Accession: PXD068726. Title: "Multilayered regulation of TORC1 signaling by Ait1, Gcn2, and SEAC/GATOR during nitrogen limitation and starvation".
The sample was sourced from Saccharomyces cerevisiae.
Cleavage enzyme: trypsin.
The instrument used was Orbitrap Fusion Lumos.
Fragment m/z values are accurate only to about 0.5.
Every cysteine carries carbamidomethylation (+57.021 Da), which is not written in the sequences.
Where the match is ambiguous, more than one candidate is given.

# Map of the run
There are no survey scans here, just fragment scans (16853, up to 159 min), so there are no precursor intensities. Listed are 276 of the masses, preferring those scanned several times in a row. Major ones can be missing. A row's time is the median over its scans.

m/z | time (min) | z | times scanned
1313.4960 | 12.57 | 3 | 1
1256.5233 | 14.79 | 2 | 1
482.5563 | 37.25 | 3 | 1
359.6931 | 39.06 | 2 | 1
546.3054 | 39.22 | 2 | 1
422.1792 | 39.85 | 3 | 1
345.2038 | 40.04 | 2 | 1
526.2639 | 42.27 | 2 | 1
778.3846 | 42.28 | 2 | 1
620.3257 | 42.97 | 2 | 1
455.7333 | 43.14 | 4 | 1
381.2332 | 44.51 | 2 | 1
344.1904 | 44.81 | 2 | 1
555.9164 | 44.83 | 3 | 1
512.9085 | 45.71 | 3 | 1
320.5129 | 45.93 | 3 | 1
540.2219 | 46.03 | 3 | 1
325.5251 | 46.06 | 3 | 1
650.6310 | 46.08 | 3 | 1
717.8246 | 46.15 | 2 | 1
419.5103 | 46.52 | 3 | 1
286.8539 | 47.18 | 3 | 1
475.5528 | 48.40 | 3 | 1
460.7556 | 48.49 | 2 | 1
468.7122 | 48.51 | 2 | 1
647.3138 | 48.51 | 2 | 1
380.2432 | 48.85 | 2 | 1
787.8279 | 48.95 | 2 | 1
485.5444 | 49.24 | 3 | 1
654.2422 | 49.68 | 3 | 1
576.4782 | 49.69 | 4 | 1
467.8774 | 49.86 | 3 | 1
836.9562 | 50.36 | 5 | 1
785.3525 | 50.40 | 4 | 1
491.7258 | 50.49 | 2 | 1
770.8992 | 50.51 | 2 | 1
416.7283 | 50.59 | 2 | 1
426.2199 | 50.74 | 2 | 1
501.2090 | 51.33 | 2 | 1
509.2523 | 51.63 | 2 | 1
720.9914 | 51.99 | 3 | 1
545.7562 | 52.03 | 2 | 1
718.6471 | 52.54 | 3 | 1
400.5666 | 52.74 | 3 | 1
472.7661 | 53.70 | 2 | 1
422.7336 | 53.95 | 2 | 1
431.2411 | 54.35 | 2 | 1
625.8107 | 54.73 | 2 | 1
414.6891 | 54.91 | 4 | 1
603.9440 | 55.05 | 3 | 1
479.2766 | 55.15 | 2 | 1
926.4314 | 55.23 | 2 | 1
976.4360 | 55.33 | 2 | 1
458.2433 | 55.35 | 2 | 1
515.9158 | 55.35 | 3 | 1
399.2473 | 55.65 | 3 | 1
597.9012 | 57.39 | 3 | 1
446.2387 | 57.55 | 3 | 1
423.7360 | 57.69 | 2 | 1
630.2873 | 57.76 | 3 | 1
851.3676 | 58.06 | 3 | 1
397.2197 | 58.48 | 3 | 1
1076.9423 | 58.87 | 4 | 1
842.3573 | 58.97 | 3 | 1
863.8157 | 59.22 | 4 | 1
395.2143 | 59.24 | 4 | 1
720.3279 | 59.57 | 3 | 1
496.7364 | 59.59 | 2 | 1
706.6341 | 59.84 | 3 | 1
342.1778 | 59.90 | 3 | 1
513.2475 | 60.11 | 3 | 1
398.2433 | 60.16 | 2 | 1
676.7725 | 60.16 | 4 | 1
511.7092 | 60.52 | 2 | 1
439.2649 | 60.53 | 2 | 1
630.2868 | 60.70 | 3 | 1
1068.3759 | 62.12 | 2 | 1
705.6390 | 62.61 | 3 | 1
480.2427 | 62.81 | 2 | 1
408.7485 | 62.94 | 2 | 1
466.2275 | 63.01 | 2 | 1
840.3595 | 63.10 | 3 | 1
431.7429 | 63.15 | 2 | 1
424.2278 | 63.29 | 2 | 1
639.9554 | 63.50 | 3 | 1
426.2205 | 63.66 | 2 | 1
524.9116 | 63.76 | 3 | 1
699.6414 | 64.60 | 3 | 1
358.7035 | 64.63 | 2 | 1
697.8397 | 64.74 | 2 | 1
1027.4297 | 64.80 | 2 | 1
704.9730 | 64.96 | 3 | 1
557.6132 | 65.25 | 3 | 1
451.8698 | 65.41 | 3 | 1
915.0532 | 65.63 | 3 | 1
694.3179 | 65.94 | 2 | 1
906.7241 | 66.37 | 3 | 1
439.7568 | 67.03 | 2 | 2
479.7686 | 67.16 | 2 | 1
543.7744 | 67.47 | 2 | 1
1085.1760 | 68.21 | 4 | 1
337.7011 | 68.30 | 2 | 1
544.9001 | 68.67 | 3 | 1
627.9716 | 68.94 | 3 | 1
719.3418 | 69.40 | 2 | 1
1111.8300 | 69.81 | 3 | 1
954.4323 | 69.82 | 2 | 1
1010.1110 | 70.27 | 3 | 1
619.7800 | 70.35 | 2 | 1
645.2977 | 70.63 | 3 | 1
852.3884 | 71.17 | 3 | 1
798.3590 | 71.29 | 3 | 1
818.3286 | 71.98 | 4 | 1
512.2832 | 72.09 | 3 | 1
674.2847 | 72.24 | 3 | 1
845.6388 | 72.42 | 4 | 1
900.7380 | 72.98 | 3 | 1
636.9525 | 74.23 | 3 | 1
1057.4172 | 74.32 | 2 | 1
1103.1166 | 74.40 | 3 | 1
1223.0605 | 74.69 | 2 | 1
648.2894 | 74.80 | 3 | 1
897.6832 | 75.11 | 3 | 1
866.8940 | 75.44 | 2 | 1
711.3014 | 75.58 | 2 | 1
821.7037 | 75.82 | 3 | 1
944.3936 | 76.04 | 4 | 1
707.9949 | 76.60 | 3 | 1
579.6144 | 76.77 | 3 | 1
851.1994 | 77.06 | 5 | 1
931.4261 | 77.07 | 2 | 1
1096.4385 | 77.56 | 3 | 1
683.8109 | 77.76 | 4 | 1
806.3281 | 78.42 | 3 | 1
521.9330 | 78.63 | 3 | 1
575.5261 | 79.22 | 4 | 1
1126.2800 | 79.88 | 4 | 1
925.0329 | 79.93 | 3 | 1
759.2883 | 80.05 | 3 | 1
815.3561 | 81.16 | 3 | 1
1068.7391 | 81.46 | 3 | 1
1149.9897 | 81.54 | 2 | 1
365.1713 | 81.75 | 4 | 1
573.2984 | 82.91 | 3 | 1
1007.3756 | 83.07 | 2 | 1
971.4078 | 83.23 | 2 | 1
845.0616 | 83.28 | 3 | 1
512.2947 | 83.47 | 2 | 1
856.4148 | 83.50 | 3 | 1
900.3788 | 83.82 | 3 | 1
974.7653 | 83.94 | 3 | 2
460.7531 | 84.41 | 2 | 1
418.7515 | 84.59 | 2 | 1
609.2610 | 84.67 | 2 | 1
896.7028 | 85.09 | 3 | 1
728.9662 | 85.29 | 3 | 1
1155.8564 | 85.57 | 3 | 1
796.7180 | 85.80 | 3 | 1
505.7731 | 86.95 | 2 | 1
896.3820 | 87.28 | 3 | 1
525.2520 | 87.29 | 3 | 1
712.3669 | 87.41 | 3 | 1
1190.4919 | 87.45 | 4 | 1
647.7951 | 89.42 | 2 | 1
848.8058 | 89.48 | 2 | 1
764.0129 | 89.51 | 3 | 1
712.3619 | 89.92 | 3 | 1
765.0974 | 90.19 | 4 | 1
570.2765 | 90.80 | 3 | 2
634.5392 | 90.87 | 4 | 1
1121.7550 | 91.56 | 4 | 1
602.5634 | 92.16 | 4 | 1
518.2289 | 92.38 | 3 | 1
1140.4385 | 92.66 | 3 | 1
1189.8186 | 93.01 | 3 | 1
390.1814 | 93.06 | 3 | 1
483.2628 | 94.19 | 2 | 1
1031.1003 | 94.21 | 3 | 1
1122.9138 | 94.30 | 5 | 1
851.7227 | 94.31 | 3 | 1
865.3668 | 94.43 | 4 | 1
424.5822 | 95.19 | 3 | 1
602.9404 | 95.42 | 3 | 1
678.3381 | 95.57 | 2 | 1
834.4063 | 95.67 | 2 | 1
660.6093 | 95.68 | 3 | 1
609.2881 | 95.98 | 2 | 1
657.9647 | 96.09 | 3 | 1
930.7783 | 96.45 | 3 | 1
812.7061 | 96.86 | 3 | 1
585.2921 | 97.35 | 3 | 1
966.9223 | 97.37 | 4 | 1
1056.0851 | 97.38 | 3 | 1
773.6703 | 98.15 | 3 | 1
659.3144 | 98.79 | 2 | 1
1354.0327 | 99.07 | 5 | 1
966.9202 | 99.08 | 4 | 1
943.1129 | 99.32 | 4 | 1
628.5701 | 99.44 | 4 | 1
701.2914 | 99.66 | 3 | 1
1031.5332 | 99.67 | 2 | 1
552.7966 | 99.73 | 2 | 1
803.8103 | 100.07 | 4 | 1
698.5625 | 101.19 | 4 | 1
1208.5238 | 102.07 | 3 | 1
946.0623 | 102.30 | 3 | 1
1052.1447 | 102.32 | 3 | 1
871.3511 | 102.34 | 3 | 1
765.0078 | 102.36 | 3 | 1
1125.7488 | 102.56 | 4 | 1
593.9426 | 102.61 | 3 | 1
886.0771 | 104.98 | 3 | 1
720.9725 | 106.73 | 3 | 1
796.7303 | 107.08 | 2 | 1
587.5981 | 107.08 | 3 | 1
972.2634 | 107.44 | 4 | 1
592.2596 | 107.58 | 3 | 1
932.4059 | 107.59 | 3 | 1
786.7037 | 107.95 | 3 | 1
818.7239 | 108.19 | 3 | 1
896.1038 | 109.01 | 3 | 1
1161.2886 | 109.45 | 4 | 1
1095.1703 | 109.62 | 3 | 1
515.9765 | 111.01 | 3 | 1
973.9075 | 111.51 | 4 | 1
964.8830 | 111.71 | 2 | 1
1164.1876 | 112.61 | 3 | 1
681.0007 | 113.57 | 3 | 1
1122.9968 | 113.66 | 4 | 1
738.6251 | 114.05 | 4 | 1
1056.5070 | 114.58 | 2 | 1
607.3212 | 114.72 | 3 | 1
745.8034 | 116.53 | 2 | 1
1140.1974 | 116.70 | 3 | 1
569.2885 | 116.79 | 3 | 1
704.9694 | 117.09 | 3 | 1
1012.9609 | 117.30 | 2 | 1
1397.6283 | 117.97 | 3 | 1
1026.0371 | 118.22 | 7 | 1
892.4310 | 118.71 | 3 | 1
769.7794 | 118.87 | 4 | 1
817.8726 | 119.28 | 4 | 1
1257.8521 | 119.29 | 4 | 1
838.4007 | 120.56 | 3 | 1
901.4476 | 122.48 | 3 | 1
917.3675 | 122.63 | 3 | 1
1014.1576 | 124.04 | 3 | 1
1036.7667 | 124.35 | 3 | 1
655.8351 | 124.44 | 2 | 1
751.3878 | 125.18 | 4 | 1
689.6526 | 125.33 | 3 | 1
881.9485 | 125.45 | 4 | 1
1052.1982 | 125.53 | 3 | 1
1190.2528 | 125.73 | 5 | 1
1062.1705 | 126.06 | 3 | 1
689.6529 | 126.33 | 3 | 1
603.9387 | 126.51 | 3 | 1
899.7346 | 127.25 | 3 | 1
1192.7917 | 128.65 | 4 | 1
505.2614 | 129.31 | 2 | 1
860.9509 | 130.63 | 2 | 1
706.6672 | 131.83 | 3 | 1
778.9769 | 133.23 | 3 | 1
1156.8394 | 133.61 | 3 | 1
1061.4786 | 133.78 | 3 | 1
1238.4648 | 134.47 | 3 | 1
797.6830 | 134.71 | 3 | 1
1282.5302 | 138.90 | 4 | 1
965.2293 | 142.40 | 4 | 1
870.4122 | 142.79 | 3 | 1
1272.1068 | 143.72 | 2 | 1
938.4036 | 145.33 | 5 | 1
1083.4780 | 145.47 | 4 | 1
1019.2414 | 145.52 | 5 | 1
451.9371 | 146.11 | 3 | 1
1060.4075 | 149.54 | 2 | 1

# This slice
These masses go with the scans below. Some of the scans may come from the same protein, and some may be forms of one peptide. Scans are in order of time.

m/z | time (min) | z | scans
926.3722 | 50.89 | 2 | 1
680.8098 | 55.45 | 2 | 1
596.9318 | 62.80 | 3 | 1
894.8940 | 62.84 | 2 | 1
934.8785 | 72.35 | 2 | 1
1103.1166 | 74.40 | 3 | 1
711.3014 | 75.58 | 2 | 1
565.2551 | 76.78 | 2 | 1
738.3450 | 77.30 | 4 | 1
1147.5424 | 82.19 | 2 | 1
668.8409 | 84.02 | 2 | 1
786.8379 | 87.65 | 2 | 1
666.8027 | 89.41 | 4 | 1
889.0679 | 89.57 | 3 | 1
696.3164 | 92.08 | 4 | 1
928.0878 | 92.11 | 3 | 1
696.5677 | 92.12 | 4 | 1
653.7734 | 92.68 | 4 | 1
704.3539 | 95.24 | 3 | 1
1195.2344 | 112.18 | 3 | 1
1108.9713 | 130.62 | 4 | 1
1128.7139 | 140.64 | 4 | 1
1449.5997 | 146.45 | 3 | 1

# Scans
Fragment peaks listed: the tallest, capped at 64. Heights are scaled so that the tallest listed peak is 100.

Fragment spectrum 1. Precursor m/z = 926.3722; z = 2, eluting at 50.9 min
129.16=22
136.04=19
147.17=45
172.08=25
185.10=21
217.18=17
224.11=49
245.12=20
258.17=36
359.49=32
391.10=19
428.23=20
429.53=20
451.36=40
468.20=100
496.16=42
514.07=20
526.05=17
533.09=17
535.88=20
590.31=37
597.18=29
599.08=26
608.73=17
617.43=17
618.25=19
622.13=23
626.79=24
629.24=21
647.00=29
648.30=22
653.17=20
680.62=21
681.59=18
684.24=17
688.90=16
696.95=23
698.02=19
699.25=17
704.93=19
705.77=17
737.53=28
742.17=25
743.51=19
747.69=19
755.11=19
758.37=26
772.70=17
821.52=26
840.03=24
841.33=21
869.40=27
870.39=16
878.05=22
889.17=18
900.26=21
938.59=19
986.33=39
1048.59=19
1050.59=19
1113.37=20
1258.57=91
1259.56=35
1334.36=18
Candidate: MLNHPS[+79.9663]QGSDDAQDEK
Certainty: 50%
Alternatives: MLNHPSQGS[+79.9663]DDAQDEK (confidence 50%)
The peaks do not settle the modification site.
Peak identities for the leading candidate: 147.17: y1 | 391.10: y3 | 590.31: y5 | 245.12: b2 | 359.49: b3 | 496.16: b4 | 129.16: y1-H2O | 258.17: y2-H2O | 1258.57: y12-H3PO4 | 217.18: a2 | 468.20: b9-H3PO4++ or a4

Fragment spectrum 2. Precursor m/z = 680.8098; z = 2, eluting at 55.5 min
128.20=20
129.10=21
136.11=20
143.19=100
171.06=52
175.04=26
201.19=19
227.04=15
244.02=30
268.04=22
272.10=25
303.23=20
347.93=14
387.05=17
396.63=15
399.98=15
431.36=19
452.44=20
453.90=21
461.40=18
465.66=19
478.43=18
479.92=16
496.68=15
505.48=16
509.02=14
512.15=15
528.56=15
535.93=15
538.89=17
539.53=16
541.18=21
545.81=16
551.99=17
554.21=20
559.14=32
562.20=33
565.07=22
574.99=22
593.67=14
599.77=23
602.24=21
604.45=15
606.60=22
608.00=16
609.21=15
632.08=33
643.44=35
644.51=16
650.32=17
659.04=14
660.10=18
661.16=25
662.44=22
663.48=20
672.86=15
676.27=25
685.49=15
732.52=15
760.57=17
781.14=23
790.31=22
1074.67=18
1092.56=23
Candidate: AVTSNEVTASSS[+79.9663]K
Certainty: 65%
Alternatives: AVTSNEVTASS[+79.9663]SK (confidence 30%); AVTSNEVTAS[+79.9663]SSK (confidence 5%)
The peaks do not settle the modification site.
Peak identities for the leading candidate: 559.14: y5 | 660.10: y6 | 171.06: b2 | 272.10: b3 | 602.24: b6 | 129.10: y1-H2O | 303.23: y3-H3PO4 | 541.18: y5-H2O | 562.20: y6-H3PO4 | 661.16: y7-H3PO4 | 790.31: y8-H3PO4 | 1092.56: y11-H3PO4 | 143.19: a2 | 244.02: a3 | 632.08: precursor-H3PO4++

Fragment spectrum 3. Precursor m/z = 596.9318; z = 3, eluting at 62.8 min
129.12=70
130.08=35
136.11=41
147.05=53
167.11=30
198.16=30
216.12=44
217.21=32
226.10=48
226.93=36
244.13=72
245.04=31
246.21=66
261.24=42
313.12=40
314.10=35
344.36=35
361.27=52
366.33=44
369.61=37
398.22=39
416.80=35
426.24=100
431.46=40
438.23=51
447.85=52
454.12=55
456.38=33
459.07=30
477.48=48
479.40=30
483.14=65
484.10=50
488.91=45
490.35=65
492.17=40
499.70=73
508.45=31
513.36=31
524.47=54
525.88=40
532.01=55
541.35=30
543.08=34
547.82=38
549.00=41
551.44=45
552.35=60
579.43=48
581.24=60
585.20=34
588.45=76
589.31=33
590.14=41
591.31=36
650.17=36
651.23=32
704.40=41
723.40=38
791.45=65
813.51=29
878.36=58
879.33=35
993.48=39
Candidate: RSS[+79.9663]IGSQDSSDVEDVK
Certainty: 55%
Alternatives: RS[+79.9663]SIGSQDSSDVEDVK (confidence 40%); RSSIGS[+79.9663]QDSSDVEDVK (confidence 5%)
The peaks do not settle the modification site.
Peak identities for the leading candidate: 147.05: y1 | 246.21: y2 | 361.27: y3 | 490.35: y4 | 589.31: y5 | 704.40: y6 | 791.45: y7 | 878.36: y8 | 993.48: y9 | 244.13: b2 | 581.24: b5 | 456.38: b8++ | 499.70: b9++ | 426.24: b4-H3PO4 | 723.40: b14-H3PO4++ | 216.12: a2 | 129.12: a1 or y1-H2O | 813.51: b8-H3PO4 or b15-NH3++ | 879.33: y8 iso1

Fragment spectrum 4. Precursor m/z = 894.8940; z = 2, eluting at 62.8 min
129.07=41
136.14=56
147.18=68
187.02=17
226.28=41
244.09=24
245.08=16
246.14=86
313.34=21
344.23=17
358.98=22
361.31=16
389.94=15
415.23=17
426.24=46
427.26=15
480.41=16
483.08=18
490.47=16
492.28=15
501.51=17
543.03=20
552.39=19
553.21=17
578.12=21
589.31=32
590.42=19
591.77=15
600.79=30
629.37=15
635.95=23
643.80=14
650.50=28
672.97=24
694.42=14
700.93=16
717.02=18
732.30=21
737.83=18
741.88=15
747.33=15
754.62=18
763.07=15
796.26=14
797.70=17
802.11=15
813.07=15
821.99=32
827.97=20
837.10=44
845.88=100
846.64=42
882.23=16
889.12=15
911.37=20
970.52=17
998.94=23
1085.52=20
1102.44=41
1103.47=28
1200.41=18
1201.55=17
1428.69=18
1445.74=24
Candidate: RSS[+79.9663]IGSQDSSDVEDVK
Certainty: 45%
Alternatives: RS[+79.9663]SIGSQDSSDVEDVK (confidence 35%); RSSIGS[+79.9663]QDSSDVEDVK (confidence 20%)
The peaks do not settle the modification site.
Peak identities for the leading candidate: 147.18: y1 | 246.14: y2 | 361.31: y3 | 589.31: y5 | 244.09: b2 | 796.26: b7 | 911.37: b8 | 1085.52: b10 | 1200.41: b11 | 1428.69: b13 | 821.99: b15++ | 426.24: b4-H3PO4 | 1102.44: b11-H3PO4 | 129.07: a1 | 845.88: precursor-H3PO4++ | 427.26: b4-H3PO4 iso1

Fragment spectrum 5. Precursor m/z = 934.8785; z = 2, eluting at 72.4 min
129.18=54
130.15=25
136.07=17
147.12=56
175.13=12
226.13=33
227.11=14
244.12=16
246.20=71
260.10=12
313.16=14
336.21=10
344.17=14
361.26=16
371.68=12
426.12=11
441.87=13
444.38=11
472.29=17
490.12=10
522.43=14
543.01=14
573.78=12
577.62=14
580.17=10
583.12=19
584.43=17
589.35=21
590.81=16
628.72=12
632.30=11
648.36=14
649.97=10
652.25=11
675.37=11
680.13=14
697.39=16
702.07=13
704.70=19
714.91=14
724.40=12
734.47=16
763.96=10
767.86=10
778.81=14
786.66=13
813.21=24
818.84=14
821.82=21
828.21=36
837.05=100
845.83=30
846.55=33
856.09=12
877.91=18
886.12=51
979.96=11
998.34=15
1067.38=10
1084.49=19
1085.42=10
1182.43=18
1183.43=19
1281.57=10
Candidate: RS[+79.9663]SIGSQDSS[+79.9663]DVEDVK
Certainty: 25%
Alternatives: RSSIGS[+79.9663]QDSS[+79.9663]DVEDVK (confidence 20%); RSS[+79.9663]IGS[+79.9663]QDSSDVEDVK (confidence 15%); RS[+79.9663]SIGS[+79.9663]QDSSDVEDVK (confidence 10%)
The peaks do not settle the modification site.
Peak identities for the leading candidate: 147.12: y1 | 246.20: y2 | 361.26: y3 | 589.35: y5 | 998.34: b9 | 344.17: y3-NH3 | 472.29: y4-H2O | 1183.43: y10-H2O | 724.40: y14-H3PO4++ | 226.13: b2-H3PO4 | 313.16: b3-H3PO4 | 1067.38: b10-H3PO4 | 1182.43: b11-H3PO4 | 1281.57: b12-H3PO4 | 129.18: a1 | 886.12: precursor-H3PO4++

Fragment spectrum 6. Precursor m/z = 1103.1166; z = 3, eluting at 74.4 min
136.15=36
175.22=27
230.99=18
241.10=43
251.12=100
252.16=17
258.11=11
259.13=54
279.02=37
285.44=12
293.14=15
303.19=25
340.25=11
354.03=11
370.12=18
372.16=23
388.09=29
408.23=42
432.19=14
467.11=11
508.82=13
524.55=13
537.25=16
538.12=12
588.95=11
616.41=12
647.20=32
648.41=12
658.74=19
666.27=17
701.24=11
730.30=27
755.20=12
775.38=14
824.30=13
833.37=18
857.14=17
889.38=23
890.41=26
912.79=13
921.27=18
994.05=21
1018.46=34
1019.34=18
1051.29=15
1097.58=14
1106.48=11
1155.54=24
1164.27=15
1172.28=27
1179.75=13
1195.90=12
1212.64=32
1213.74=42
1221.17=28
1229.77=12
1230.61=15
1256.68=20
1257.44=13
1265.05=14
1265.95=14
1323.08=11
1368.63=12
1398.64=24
Candidate: DYEEELAN[+0.9840]DQEEEEGQGEGHENQSQEQR
Certainty: 45%
Alternatives: DYEEELANDQ[+0.9840]EEEEGQGEGHENQSQEQR (confidence 30%); DYEEELANDQEEEEGQ[+0.9840]GEGHENQSQEQR (confidence 15%)
The peaks do not settle the modification site.
Peak identities for the leading candidate: 175.22: y1 | 303.19: y2 | 432.19: y3 | 647.20: y5 | 775.38: y6 | 889.38: y7 | 1018.46: y8 | 1155.54: y9 | 1212.64: y10 | 1398.64: y12 | 857.14: y15++ | 921.27: y16++ | 1172.28: y20++ | 1229.77: y21++ | 1265.05: y22++ | 279.02: b2 | 408.23: b3 | 537.25: b4 | 666.27: b5 | 251.12: a2 | 136.15: imm(Y) | 1019.34: y8 iso1

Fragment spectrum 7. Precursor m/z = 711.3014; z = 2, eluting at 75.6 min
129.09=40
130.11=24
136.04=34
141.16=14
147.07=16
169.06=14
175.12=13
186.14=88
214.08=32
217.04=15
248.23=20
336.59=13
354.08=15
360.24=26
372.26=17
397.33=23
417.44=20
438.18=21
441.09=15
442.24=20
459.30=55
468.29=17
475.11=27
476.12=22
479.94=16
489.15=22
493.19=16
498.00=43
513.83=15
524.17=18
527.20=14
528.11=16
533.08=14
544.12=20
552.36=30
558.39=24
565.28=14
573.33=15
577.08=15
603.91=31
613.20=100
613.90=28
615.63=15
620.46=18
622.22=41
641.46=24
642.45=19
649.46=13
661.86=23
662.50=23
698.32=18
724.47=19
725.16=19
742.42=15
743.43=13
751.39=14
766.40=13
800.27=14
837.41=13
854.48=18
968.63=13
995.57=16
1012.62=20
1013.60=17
Candidate: NVNS[+79.9663]STT[+79.9663]VVNAR
Certainty: 35%
Alternatives: NVNS[+79.9663]S[+79.9663]TTVVNAR (confidence 20%); NVNS[+79.9663]ST[+79.9663]TVVNAR (confidence 20%); NVNSS[+79.9663]TT[+79.9663]VVNAR (confidence 15%)
The peaks do not settle the modification site.
Peak identities for the leading candidate: 175.12: y1 | 360.24: y3 | 459.30: y4 | 558.39: y5 | 214.08: b2 | 442.24: y4-NH3 | 641.46: y6-H3PO4 | 742.42: y7-H3PO4 | 397.33: b4-H3PO4 | 565.28: b5-NH3 | 766.40: b7-H3PO4 | 186.14: a2 | 662.50: precursor-H3PO4++

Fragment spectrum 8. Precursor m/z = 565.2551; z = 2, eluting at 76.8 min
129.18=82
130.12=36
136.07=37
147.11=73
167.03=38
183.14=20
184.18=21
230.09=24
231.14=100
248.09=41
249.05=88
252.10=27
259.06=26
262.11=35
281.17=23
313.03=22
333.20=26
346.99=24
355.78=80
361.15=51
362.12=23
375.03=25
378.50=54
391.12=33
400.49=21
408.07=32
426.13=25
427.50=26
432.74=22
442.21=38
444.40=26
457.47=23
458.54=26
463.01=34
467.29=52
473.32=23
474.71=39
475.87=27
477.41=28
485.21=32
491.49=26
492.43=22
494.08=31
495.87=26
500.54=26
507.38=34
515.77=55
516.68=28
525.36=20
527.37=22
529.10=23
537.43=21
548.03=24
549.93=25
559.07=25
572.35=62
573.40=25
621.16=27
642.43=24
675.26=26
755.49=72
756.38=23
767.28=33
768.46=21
Candidate: EFNS[+79.9663]PNLTK
Certainty: 99%
Peak identities: 147.11: y1 | 248.09: y2 | 361.15: y3 | 572.35: y5 | 391.12: b3 | 230.09: y2-H2O | 259.06: b2-H2O | 249.05: a2 | 573.40: y5 iso1

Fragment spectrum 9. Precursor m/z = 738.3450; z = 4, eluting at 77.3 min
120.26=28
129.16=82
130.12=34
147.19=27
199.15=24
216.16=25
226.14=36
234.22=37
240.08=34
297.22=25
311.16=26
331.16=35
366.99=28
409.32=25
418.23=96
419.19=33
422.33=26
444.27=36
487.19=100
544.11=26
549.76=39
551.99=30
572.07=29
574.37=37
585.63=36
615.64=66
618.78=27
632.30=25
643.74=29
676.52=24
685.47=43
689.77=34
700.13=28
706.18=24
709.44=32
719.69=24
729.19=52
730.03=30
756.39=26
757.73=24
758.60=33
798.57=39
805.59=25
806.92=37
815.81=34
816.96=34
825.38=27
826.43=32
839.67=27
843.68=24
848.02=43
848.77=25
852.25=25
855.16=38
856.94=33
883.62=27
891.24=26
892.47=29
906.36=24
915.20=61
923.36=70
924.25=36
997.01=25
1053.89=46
Candidate: QQQQHQQLHNDFNTDFNLKS[+79.9663]PSSK as its M+1 isotope
Certainty: 85%
Peak identities: 147.19: y1 | 234.22: y2 | 418.23: y4 | 826.43: y7 | 709.44: y12++ | 549.76: b13+++ | 216.16: y2-H2O | 848.77: y15-H3PO4++ | 632.30: b5-H2O | 129.16: y1-H2O or b2++ | 906.36: b7 or b22+++ | 120.26: imm(F) | 419.19: y4 iso1

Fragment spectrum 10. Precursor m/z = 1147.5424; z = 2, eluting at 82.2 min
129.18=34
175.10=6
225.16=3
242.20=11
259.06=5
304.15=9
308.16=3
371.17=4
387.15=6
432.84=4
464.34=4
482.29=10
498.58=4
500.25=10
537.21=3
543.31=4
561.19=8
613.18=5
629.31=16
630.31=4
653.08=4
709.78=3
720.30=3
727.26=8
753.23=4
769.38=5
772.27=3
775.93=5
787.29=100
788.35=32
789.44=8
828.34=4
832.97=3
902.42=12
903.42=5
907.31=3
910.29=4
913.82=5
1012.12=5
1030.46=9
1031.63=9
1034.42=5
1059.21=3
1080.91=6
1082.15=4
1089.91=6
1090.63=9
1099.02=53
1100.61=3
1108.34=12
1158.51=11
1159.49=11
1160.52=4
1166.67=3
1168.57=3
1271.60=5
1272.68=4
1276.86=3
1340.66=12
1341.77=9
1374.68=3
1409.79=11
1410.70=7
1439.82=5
Candidate: [+42.0106]-SLKEEQVS[+79.9663]IKQDPEQEER
Certainty: 99%
Peak identities: 175.10: y1 | 304.15: y2 | 561.19: y4 | 787.29: y6 | 902.42: y7 | 1030.46: y8 | 1158.51: y9 | 1271.60: y10 | 371.17: b3 | 500.25: b4 | 629.31: b5 | 543.31: y4-H2O | 1340.66: y11-H3PO4 | 1439.82: y12-H3PO4 | 225.16: b2-H2O | 482.29: b4-H2O | 1166.67: b10-H3PO4 | 1374.68: b11-H2O | 1409.79: b12-H3PO4 | 828.34: a7 | 1099.02: precursor-H3PO4++ | 630.31: b5 iso1 | 788.35: y6 iso1 | 903.42: y7 iso1 | 1159.49: y9 iso1 | 1272.68: y10 iso1 | 1341.77: y11-H3PO4 iso1 | 1410.70: b12-H3PO4 iso1

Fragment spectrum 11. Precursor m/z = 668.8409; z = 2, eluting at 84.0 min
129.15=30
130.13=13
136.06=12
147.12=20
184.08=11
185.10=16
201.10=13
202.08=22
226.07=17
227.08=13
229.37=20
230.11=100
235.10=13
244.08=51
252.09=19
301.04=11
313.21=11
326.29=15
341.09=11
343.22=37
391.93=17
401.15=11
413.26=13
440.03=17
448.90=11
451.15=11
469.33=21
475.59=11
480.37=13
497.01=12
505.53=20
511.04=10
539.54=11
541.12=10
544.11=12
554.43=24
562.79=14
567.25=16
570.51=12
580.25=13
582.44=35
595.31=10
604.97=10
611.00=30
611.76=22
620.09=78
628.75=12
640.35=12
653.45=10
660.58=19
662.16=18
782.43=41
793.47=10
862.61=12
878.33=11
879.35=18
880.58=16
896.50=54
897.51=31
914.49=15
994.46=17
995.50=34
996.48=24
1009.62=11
Candidate: NDINSILRS[+79.9663]PK
Certainty: 99%
Peak identities: 147.12: y1 | 244.08: y2 | 567.25: y4 | 793.47: y6 | 994.46: y8 | 554.43: y9++ | 230.11: b2 | 343.22: b3 | 129.15: y1-H2O | 313.21: y3-H3PO4 | 469.33: y4-H3PO4 | 582.44: y5-H3PO4 | 782.43: y7-H3PO4 | 896.50: y8-H3PO4 | 1009.62: y9-H3PO4 | 640.35: b6-NH3 | 995.50: b9-H3PO4 | 202.08: a2 | 620.09: precursor-H3PO4++ | 897.51: y8-H3PO4 iso1 | 996.48: b9-H3PO4 iso1

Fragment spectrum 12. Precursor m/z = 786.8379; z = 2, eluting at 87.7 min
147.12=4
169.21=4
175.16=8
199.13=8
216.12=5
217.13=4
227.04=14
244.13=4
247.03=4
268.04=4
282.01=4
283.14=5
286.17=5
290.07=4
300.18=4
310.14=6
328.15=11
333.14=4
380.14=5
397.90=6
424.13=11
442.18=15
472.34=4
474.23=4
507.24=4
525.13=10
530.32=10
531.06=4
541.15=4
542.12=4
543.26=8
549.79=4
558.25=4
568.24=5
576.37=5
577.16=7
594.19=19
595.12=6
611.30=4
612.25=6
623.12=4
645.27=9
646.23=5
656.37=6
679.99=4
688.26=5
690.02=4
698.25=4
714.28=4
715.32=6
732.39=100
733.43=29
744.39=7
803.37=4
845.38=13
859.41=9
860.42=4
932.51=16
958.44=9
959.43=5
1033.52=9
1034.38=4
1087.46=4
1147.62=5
Candidate: [+42.0106]-S[+79.9663]DTNTSIPNTSSAR
Certainty: 75%
Alternatives: [+42.0106]-SDT[+79.9663]NTSIPNTSSAR (confidence 20%)
The peaks do not settle the modification site.
Peak identities for the leading candidate: 175.16: y1 | 333.14: y3 | 732.39: y7 | 845.38: y8 | 932.51: y9 | 1033.52: y10 | 1147.62: y11 | 714.28: y7-H2O | 715.32: y7-NH3 | 227.04: b2-H3PO4 | 328.15: b3-H3PO4 | 442.18: b4-H3PO4 | 543.26: b5-H3PO4 | 623.12: b5-H2O | 733.43: y7 iso1

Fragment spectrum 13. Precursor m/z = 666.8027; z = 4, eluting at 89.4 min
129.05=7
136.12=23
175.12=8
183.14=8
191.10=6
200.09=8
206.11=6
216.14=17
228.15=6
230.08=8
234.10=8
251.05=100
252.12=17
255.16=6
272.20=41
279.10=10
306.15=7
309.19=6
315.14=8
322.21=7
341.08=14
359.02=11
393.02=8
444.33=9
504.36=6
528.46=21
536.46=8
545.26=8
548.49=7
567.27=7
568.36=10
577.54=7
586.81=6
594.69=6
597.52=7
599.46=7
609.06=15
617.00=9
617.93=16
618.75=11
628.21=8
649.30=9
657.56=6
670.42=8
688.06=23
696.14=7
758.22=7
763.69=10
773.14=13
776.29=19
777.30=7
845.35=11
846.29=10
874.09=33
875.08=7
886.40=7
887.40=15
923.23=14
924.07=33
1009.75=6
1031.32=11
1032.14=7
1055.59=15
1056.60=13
Candidate: DYGGISQVSDHQSHPIGFHYS[+79.9663]PR
Certainty: 99%
Peak identities: 175.12: y1 | 272.20: y2 | 886.40: y6 | 923.23: y15++ | 279.10: b2 | 393.02: b4 | 688.06: b13++ | 255.16: y2-NH3 | 341.08: y3-H3PO4 | 504.36: y4-H3PO4 | 845.35: y7-H3PO4 | 1055.59: y9-H3PO4 | 528.46: y9-H3PO4++ | 773.14: y13-H3PO4++ | 874.09: y15-H3PO4++ | 251.05: a2 | 136.12: imm(Y)

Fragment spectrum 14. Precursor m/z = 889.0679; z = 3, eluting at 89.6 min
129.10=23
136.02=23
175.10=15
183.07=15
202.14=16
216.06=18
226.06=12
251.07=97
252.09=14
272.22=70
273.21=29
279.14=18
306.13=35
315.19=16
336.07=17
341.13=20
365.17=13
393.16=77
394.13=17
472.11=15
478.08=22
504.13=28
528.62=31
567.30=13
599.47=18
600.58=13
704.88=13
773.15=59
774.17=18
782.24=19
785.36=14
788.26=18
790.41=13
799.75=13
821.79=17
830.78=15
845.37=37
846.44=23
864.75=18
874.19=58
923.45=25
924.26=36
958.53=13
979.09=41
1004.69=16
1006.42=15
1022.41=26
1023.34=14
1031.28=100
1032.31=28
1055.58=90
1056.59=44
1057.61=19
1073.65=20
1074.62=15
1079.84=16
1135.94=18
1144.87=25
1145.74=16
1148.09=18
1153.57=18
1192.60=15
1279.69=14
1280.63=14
Candidate: DYGGISQVSDHQSHPIGFHYS[+79.9663]PR as its M+1 isotope
Certainty: 90%
Peak identities: 175.10: y1 | 272.22: y2 | 1153.57: y9 | 821.79: y13++ | 279.14: b2 | 336.07: b3 | 393.16: b4 | 1022.41: b10 | 341.13: y3-H3PO4 | 788.26: y6-H3PO4 | 845.37: y7-H3PO4 | 958.53: y8-H3PO4 | 1055.58: y9-H3PO4 | 1192.60: y10-H3PO4 | 1279.69: y11-H3PO4 | 773.15: y13-H3PO4++ | 874.19: y15-H3PO4++ | 1144.87: y21-H3PO4++ | 1148.09: b21-H3PO4++ | 251.07: a2 | 365.17: a4 | 528.62: y9-H3PO4++ or y8++ | 136.02: imm(Y) | 394.13: b4 iso1 | 846.44: y7-H3PO4 iso1 | 1023.34: b10 iso1 | 1280.63: y11-H3PO4 iso1

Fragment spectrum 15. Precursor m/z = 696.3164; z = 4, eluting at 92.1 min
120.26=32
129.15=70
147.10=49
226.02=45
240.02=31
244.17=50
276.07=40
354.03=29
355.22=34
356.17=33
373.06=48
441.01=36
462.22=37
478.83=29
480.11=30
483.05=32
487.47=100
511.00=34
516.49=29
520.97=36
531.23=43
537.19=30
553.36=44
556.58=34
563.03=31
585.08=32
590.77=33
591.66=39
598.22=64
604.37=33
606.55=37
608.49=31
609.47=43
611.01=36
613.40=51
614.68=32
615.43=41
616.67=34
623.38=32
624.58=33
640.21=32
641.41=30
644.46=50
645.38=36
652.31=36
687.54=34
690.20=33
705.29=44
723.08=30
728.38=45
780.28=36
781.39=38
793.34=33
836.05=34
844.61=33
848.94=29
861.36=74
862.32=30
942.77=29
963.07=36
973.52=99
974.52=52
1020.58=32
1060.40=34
Candidate: ENFQDQVHIS[+79.9663]ESDISPGNKDESVK
Certainty: 40%
Alternatives: ENFQDQVHISES[+79.9663]DISPGNKDESVK (confidence 40%); ENFQDQVHISESDIS[+79.9663]PGNKDESVK (confidence 10%)
The peaks do not settle the modification site.
Peak identities for the leading candidate: 147.10: y1 | 462.22: y4 | 705.29: y6 | 973.52: y9 | 1060.40: y10 | 244.17: b2 | 861.36: b7 | 590.77: b10-H3PO4++ | 862.32: b7 iso1 | 974.52: y9 iso1

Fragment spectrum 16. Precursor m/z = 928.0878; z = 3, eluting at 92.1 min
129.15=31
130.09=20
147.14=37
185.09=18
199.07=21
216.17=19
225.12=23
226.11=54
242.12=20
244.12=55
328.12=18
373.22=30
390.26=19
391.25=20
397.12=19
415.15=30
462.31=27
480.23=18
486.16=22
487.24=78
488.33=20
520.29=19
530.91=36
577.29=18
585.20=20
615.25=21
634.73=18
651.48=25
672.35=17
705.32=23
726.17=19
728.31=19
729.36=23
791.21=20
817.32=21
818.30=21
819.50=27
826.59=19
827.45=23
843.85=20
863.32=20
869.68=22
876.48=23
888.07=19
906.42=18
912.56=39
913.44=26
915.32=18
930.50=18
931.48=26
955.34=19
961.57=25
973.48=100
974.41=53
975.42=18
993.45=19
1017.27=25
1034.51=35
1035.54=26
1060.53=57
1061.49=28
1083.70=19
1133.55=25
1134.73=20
Candidate: ENFQDQVHISES[+79.9663]DISPGNKDESVK
Certainty: 70%
Alternatives: ENFQDQVHIS[+79.9663]ESDISPGNKDESVK (confidence 20%); ENFQDQVHISESDIS[+79.9663]PGNKDESVK (confidence 5%)
The peaks do not settle the modification site.
Peak identities for the leading candidate: 147.14: y1 | 462.31: y4 | 577.29: y5 | 705.32: y6 | 819.50: y7 | 876.48: y8 | 973.48: y9 | 487.24: y9++ | 1060.53: y10 | 530.91: y10++ | 728.31: y13++ | 486.16: y13+++ | 961.57: y17++ | 244.12: b2 | 391.25: b3 | 129.15: y1-H2O | 912.56: y17-H3PO4++ | 1083.70: y20-H3PO4++ | 226.11: b2-H2O | 373.22: b3-H2O | 216.17: a2 | 974.41: y9 iso1 | 1061.49: y10 iso1

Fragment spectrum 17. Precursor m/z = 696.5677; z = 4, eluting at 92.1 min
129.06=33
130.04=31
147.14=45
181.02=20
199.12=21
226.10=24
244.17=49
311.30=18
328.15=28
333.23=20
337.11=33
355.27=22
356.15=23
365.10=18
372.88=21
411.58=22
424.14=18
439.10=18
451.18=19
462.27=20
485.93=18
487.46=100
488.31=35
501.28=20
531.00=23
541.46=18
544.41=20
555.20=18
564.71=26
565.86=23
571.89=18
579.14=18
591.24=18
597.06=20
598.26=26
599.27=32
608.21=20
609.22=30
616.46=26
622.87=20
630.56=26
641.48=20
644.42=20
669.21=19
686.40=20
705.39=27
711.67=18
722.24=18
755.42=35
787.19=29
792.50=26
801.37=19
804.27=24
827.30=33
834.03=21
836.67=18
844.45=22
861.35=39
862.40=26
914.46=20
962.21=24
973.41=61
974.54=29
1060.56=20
Candidate: ENFQDQVHIS[+79.9663]ESDISPGNKDESVK as its M+1 isotope
Certainty: 50%
Alternatives: ENFQDQVHISES[+79.9663]DISPGNKDESVK as its M+1 isotope (confidence 45%)
The peaks do not settle the modification site.
Peak identities for the leading candidate: 147.14: y1 | 333.23: y3 | 462.27: y4 | 705.39: y6 | 973.41: y9 | 487.46: y9++ | 1060.56: y10 | 531.00: y10++ | 836.67: y15++ | 755.42: y20+++ | 244.17: b2 | 861.35: b7 | 129.06: y1-H2O | 226.10: b2-H2O | 862.40: b7 iso1 | 974.54: y9 iso1

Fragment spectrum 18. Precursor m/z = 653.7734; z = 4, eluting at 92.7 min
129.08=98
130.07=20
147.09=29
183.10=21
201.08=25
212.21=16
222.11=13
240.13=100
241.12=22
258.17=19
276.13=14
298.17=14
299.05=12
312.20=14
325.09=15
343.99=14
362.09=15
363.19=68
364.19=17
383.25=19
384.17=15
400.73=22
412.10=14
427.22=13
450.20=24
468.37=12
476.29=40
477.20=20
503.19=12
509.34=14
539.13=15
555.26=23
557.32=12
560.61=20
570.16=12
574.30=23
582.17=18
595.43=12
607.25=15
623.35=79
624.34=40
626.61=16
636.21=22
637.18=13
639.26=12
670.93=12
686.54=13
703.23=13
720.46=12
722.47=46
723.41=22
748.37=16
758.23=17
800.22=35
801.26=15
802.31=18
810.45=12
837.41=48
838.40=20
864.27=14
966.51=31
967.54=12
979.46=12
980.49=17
Candidate: KQQAAPGGNTS[+79.9663]EAS[+79.9663]KSGSGGCCIIS
Certainty: 10%
Alternatives: KQQAAPGGNTS[+79.9663]EASKSGSGGCCIIS[+79.9663] (confidence 10%); KQQAAPGGNTS[+79.9663]EASKS[+79.9663]GSGGCCIIS (confidence 5%); KQQAAPGGNTSEASKSGS[+79.9663]GGCCIIS[+79.9663] (confidence 5%)
The peaks do not settle the modification site.
Peak identities for the leading candidate: 966.51: y18++ | 129.08: b2++ | 201.08: y2-H2O | 240.13: b2-NH3 | 509.34: b5-H2O | 720.46: b8-H2O

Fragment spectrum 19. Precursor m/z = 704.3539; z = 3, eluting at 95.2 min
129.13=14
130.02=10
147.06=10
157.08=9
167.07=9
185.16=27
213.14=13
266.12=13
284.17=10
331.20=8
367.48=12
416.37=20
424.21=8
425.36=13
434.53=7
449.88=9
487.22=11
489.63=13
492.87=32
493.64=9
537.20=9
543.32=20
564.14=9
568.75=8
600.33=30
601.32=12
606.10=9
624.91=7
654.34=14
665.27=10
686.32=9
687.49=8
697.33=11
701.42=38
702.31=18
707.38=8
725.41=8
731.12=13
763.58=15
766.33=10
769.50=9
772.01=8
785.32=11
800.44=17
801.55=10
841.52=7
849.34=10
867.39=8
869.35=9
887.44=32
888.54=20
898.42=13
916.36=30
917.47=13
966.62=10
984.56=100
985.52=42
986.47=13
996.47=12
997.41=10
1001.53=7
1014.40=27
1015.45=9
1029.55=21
Candidate: KISSS[+79.9663]NSTEIPSVTGPDALK
Certainty: 45%
Alternatives: KIS[+79.9663]SSNSTEIPSVTGPDALK (confidence 25%); KISS[+79.9663]SNSTEIPSVTGPDALK (confidence 20%); KISSSNS[+79.9663]TEIPSVTGPDALK (confidence 5%)
The peaks do not settle the modification site.
Peak identities for the leading candidate: 147.06: y1 | 331.20: y3 | 543.32: y5 | 600.33: y6 | 701.42: y7 | 800.44: y8 | 887.44: y9 | 984.56: y10 | 492.87: y10++ | 416.37: b4 | 697.33: b6 | 1014.40: b9 | 785.32: b15++ | 129.13: y1-H2O | 686.32: b7-H3PO4 | 766.33: b7-H2O | 867.39: b8-H2O | 916.36: b9-H3PO4 | 1029.55: b10-H3PO4 | 707.38: b14-H3PO4++ | 564.14: b10++ or b11-H3PO4++ | 601.32: y6 iso1 | 702.31: y7 iso1 | 801.55: y8 iso1 | 888.54: y9 iso1 | 917.47: b9-H3PO4 iso1 | 985.52: y10 iso1 | 1015.45: b9 iso1

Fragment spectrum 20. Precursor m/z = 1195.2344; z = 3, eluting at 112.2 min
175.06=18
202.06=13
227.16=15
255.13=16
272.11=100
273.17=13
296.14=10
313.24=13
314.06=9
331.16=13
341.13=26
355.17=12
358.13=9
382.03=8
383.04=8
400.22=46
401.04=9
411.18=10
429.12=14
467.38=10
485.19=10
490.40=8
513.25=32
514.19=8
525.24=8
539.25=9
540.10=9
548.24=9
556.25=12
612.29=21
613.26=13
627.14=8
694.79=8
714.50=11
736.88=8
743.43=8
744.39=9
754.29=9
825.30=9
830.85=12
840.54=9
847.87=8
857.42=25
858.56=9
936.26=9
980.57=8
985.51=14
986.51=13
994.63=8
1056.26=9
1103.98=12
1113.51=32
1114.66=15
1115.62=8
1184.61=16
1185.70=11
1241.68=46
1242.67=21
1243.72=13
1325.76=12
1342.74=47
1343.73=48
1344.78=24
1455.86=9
Candidate: [+42.0106]-SSNPENSGVNANNNTGTGNADAITGAQQNMVLQPR
Certainty: 90%
Peak identities: 175.06: y1 | 272.11: y2 | 400.22: y3 | 513.25: y4 | 612.29: y5 | 743.43: y6 | 857.42: y7 | 985.51: y8 | 1113.51: y9 | 1184.61: y10 | 1241.68: y11 | 1342.74: y12 | 1455.86: y13 | 331.16: b3 | 936.26: b19++ | 255.13: y2-NH3 | 382.03: y3-H2O | 383.04: y3-NH3 | 411.18: b4-NH3 | 539.25: b5-H2O | 540.10: b5-NH3 | 401.04: y3 iso1 | 514.19: y4 iso1 | 858.56: y7 iso1 | 1114.66: y9 iso1 | 1185.70: y10 iso1 | 1242.67: y11 iso1 | 1343.73: y12 iso1

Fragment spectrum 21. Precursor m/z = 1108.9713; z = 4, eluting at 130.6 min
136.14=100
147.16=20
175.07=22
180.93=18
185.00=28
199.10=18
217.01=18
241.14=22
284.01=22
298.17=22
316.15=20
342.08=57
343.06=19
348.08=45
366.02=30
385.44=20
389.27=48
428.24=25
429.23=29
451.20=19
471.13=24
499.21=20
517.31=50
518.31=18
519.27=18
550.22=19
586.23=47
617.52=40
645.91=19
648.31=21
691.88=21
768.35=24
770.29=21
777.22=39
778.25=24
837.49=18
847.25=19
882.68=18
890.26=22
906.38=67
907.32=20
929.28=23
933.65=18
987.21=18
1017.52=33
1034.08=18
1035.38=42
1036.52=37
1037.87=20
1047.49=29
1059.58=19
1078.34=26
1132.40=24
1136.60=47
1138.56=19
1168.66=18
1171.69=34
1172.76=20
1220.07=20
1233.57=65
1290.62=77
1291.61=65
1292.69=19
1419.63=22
Candidate: DSYVSDDVANSTERYNLS[+79.9663]PSPEDEDFEGPTEEEMQTLR as its M+1 isotope
Certainty: 30%
Alternatives: DSYVSDDVANSTERYNLSPS[+79.9663]PEDEDFEGPTEEEMQTLR as its M+1 isotope (confidence 25%); DS[+79.9663]YVSDDVANSTERYNLSPSPEDEDFEGPTEEEMQTLR as its M+1 isotope (confidence 15%); DSYVS[+79.9663]DDVANSTERYNLSPSPEDEDFEGPTEEEMQTLR as its M+1 isotope (confidence 10%)
The peaks do not settle the modification site.
Peak identities for the leading candidate: 175.07: y1 | 389.27: y3 | 517.31: y4 | 648.31: y5 | 777.22: y6 | 906.38: y7 | 1035.38: y8 | 1136.60: y9 | 1233.57: y10 | 617.52: y10++ | 1290.62: y11 | 645.91: y11++ | 1419.63: y12 | 1168.66: y20++ | 366.02: b3 | 770.29: b14++ | 499.21: y4-H2O | 185.00: b2-H2O | 348.08: b3-H2O | 1017.52: y25+++ or y8-H2O | 136.14: imm(Y) | 518.31: y4 iso1 | 778.25: y6 iso1 | 907.32: y7 iso1 | 1291.61: y11 iso1

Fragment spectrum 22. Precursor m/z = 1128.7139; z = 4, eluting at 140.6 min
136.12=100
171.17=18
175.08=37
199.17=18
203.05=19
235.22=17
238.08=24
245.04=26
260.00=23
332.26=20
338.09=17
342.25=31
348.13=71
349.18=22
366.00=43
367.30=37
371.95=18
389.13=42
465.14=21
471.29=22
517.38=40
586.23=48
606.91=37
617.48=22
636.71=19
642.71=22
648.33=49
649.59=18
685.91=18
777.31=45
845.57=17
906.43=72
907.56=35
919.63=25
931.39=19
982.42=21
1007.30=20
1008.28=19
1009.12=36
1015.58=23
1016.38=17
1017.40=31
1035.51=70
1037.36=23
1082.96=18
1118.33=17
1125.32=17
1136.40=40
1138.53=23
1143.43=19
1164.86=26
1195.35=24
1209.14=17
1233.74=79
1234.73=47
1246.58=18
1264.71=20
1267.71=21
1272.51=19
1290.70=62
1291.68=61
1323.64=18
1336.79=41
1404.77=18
Candidate: DSYVSDDVANSTERYNLS[+79.9663]PS[+79.9663]PEDEDFEGPTEEEMQTLR
Certainty: 25%
Alternatives: DSYVS[+79.9663]DDVANSTERYNLS[+79.9663]PSPEDEDFEGPTEEEMQTLR (confidence 10%); DSYVS[+79.9663]DDVANSTERYNLSPS[+79.9663]PEDEDFEGPTEEEMQTLR (confidence 10%); DSYVSDDVANS[+79.9663]TERYNLS[+79.9663]PSPEDEDFEGPTEEEMQTLR (confidence 10%)
The peaks do not settle the modification site.
Peak identities for the leading candidate: 175.08: y1 | 389.13: y3 | 517.38: y4 | 648.33: y5 | 777.31: y6 | 906.43: y7 | 1035.51: y8 | 1136.40: y9 | 1233.74: y10 | 617.48: y10++ | 1290.70: y11 | 203.05: b2 | 366.00: b3 | 465.14: b4 | 1272.51: y11-H2O | 348.13: b3-H2O | 338.09: a3 | 136.12: imm(Y) | 907.56: y7 iso1 | 1234.73: y10 iso1 | 1291.68: y11 iso1

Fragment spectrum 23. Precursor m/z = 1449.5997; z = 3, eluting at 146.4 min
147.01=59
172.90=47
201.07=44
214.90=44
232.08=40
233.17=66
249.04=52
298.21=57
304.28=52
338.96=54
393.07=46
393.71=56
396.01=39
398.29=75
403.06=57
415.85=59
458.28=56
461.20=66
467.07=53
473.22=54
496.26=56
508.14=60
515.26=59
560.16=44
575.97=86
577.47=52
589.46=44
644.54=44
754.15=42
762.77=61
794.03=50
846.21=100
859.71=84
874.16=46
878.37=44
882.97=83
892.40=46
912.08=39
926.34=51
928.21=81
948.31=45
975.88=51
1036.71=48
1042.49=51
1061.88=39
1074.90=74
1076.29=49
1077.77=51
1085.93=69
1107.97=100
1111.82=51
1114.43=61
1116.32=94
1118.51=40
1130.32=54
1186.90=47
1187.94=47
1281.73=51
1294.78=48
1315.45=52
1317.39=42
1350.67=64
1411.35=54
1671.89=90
Candidate: not identified

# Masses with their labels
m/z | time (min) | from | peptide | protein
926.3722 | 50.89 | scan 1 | MLNHPS[+79.9663]QGSDDAQDEK (site uncertain) | PTR2
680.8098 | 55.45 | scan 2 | AVTSNEVTASSS[+79.9663]K (site uncertain) | CDC25
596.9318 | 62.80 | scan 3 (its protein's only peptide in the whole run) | RSS[+79.9663]IGSQDSSDVEDVK (site uncertain) | SPG4 (rests on one peptide)
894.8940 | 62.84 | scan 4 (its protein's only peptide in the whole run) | RSS[+79.9663]IGSQDSSDVEDVK (site uncertain) | SPG4 (rests on one peptide)
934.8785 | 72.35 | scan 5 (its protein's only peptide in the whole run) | RS[+79.9663]SIGSQDSS[+79.9663]DVEDVK (only a guess) | SPG4, if the peptide is right (rests on one peptide)
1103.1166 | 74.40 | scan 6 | DYEEELAN[+0.9840]DQEEEEGQGEGHENQSQEQR (site uncertain) | CDC3
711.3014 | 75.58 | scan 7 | NVNS[+79.9663]STT[+79.9663]VVNAR (site uncertain) | RAS2
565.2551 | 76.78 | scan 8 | EFNS[+79.9663]PNLTK | NUR1
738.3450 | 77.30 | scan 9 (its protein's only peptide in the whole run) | QQQQHQQLHNDFNTDFNLKS[+79.9663]PSSK as its M+1 isotope | PCL8 (rests on one peptide)
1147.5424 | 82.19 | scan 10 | [+42.0106]-SLKEEQVS[+79.9663]IKQDPEQEER | CDC3
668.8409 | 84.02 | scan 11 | NDINSILRS[+79.9663]PK | NUR1
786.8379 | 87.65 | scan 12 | [+42.0106]-S[+79.9663]DTNTSIPNTSSAR (site uncertain) | CDC25
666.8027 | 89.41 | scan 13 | DYGGISQVSDHQSHPIGFHYS[+79.9663]PR | NUR1
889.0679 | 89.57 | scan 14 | DYGGISQVSDHQSHPIGFHYS[+79.9663]PR as its M+1 isotope | NUR1
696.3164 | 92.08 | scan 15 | ENFQDQVHIS[+79.9663]ESDISPGNKDESVK (site uncertain) | PRM5
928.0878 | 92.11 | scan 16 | ENFQDQVHISES[+79.9663]DISPGNKDESVK (site uncertain) | PRM5
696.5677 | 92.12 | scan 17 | ENFQDQVHIS[+79.9663]ESDISPGNKDESVK as its M+1 isotope (site uncertain) | PRM5
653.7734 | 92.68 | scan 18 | KQQAAPGGNTS[+79.9663]EAS[+79.9663]KSGSGGCCIIS (only a guess) | RAS2, if the peptide is right
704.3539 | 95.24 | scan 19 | KISSS[+79.9663]NSTEIPSVTGPDALK (site uncertain) | TAF12
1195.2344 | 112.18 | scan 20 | [+42.0106]-SSNPENSGVNANNNTGTGNADAITGAQQNMVLQPR | TAF12
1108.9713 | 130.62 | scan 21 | DSYVSDDVANSTERYNLS[+79.9663]PSPEDEDFEGPTEEEMQTLR as its M+1 isotope (only a guess) | PTR2, if the peptide is right
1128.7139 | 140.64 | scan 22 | DSYVSDDVANSTERYNLS[+79.9663]PS[+79.9663]PEDEDFEGPTEEEMQTLR (only a guess) | PTR2, if the peptide is right
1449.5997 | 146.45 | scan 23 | unlabelled | -

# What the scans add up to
- Scans 2 and 12: 2 peptides of Cell division control protein 25 (CDC25, P04821). These scans cover residues 2-15 and 731-743 of its 1589 residues.
- Scans 6 and 10: 2 peptides of Cell division control protein 3 (CDC3, P32457). These scans cover residues 2-19 and 152-179 of its 520 residues.
- Scans 8, 11, 13 and 14: 3 peptides of Nuclear rim protein 1 (NUR1, Q12066). These scans cover residues 177-185, 376-398 and 466-476 of its 484 residues.
- Scans 19 and 20: 2 peptides of SAGA complex/transcription factor TFIID complex subunit TAF12 (TAF12, Q03761). These scans cover residues 2-36 and 284-303 of its 539 residues.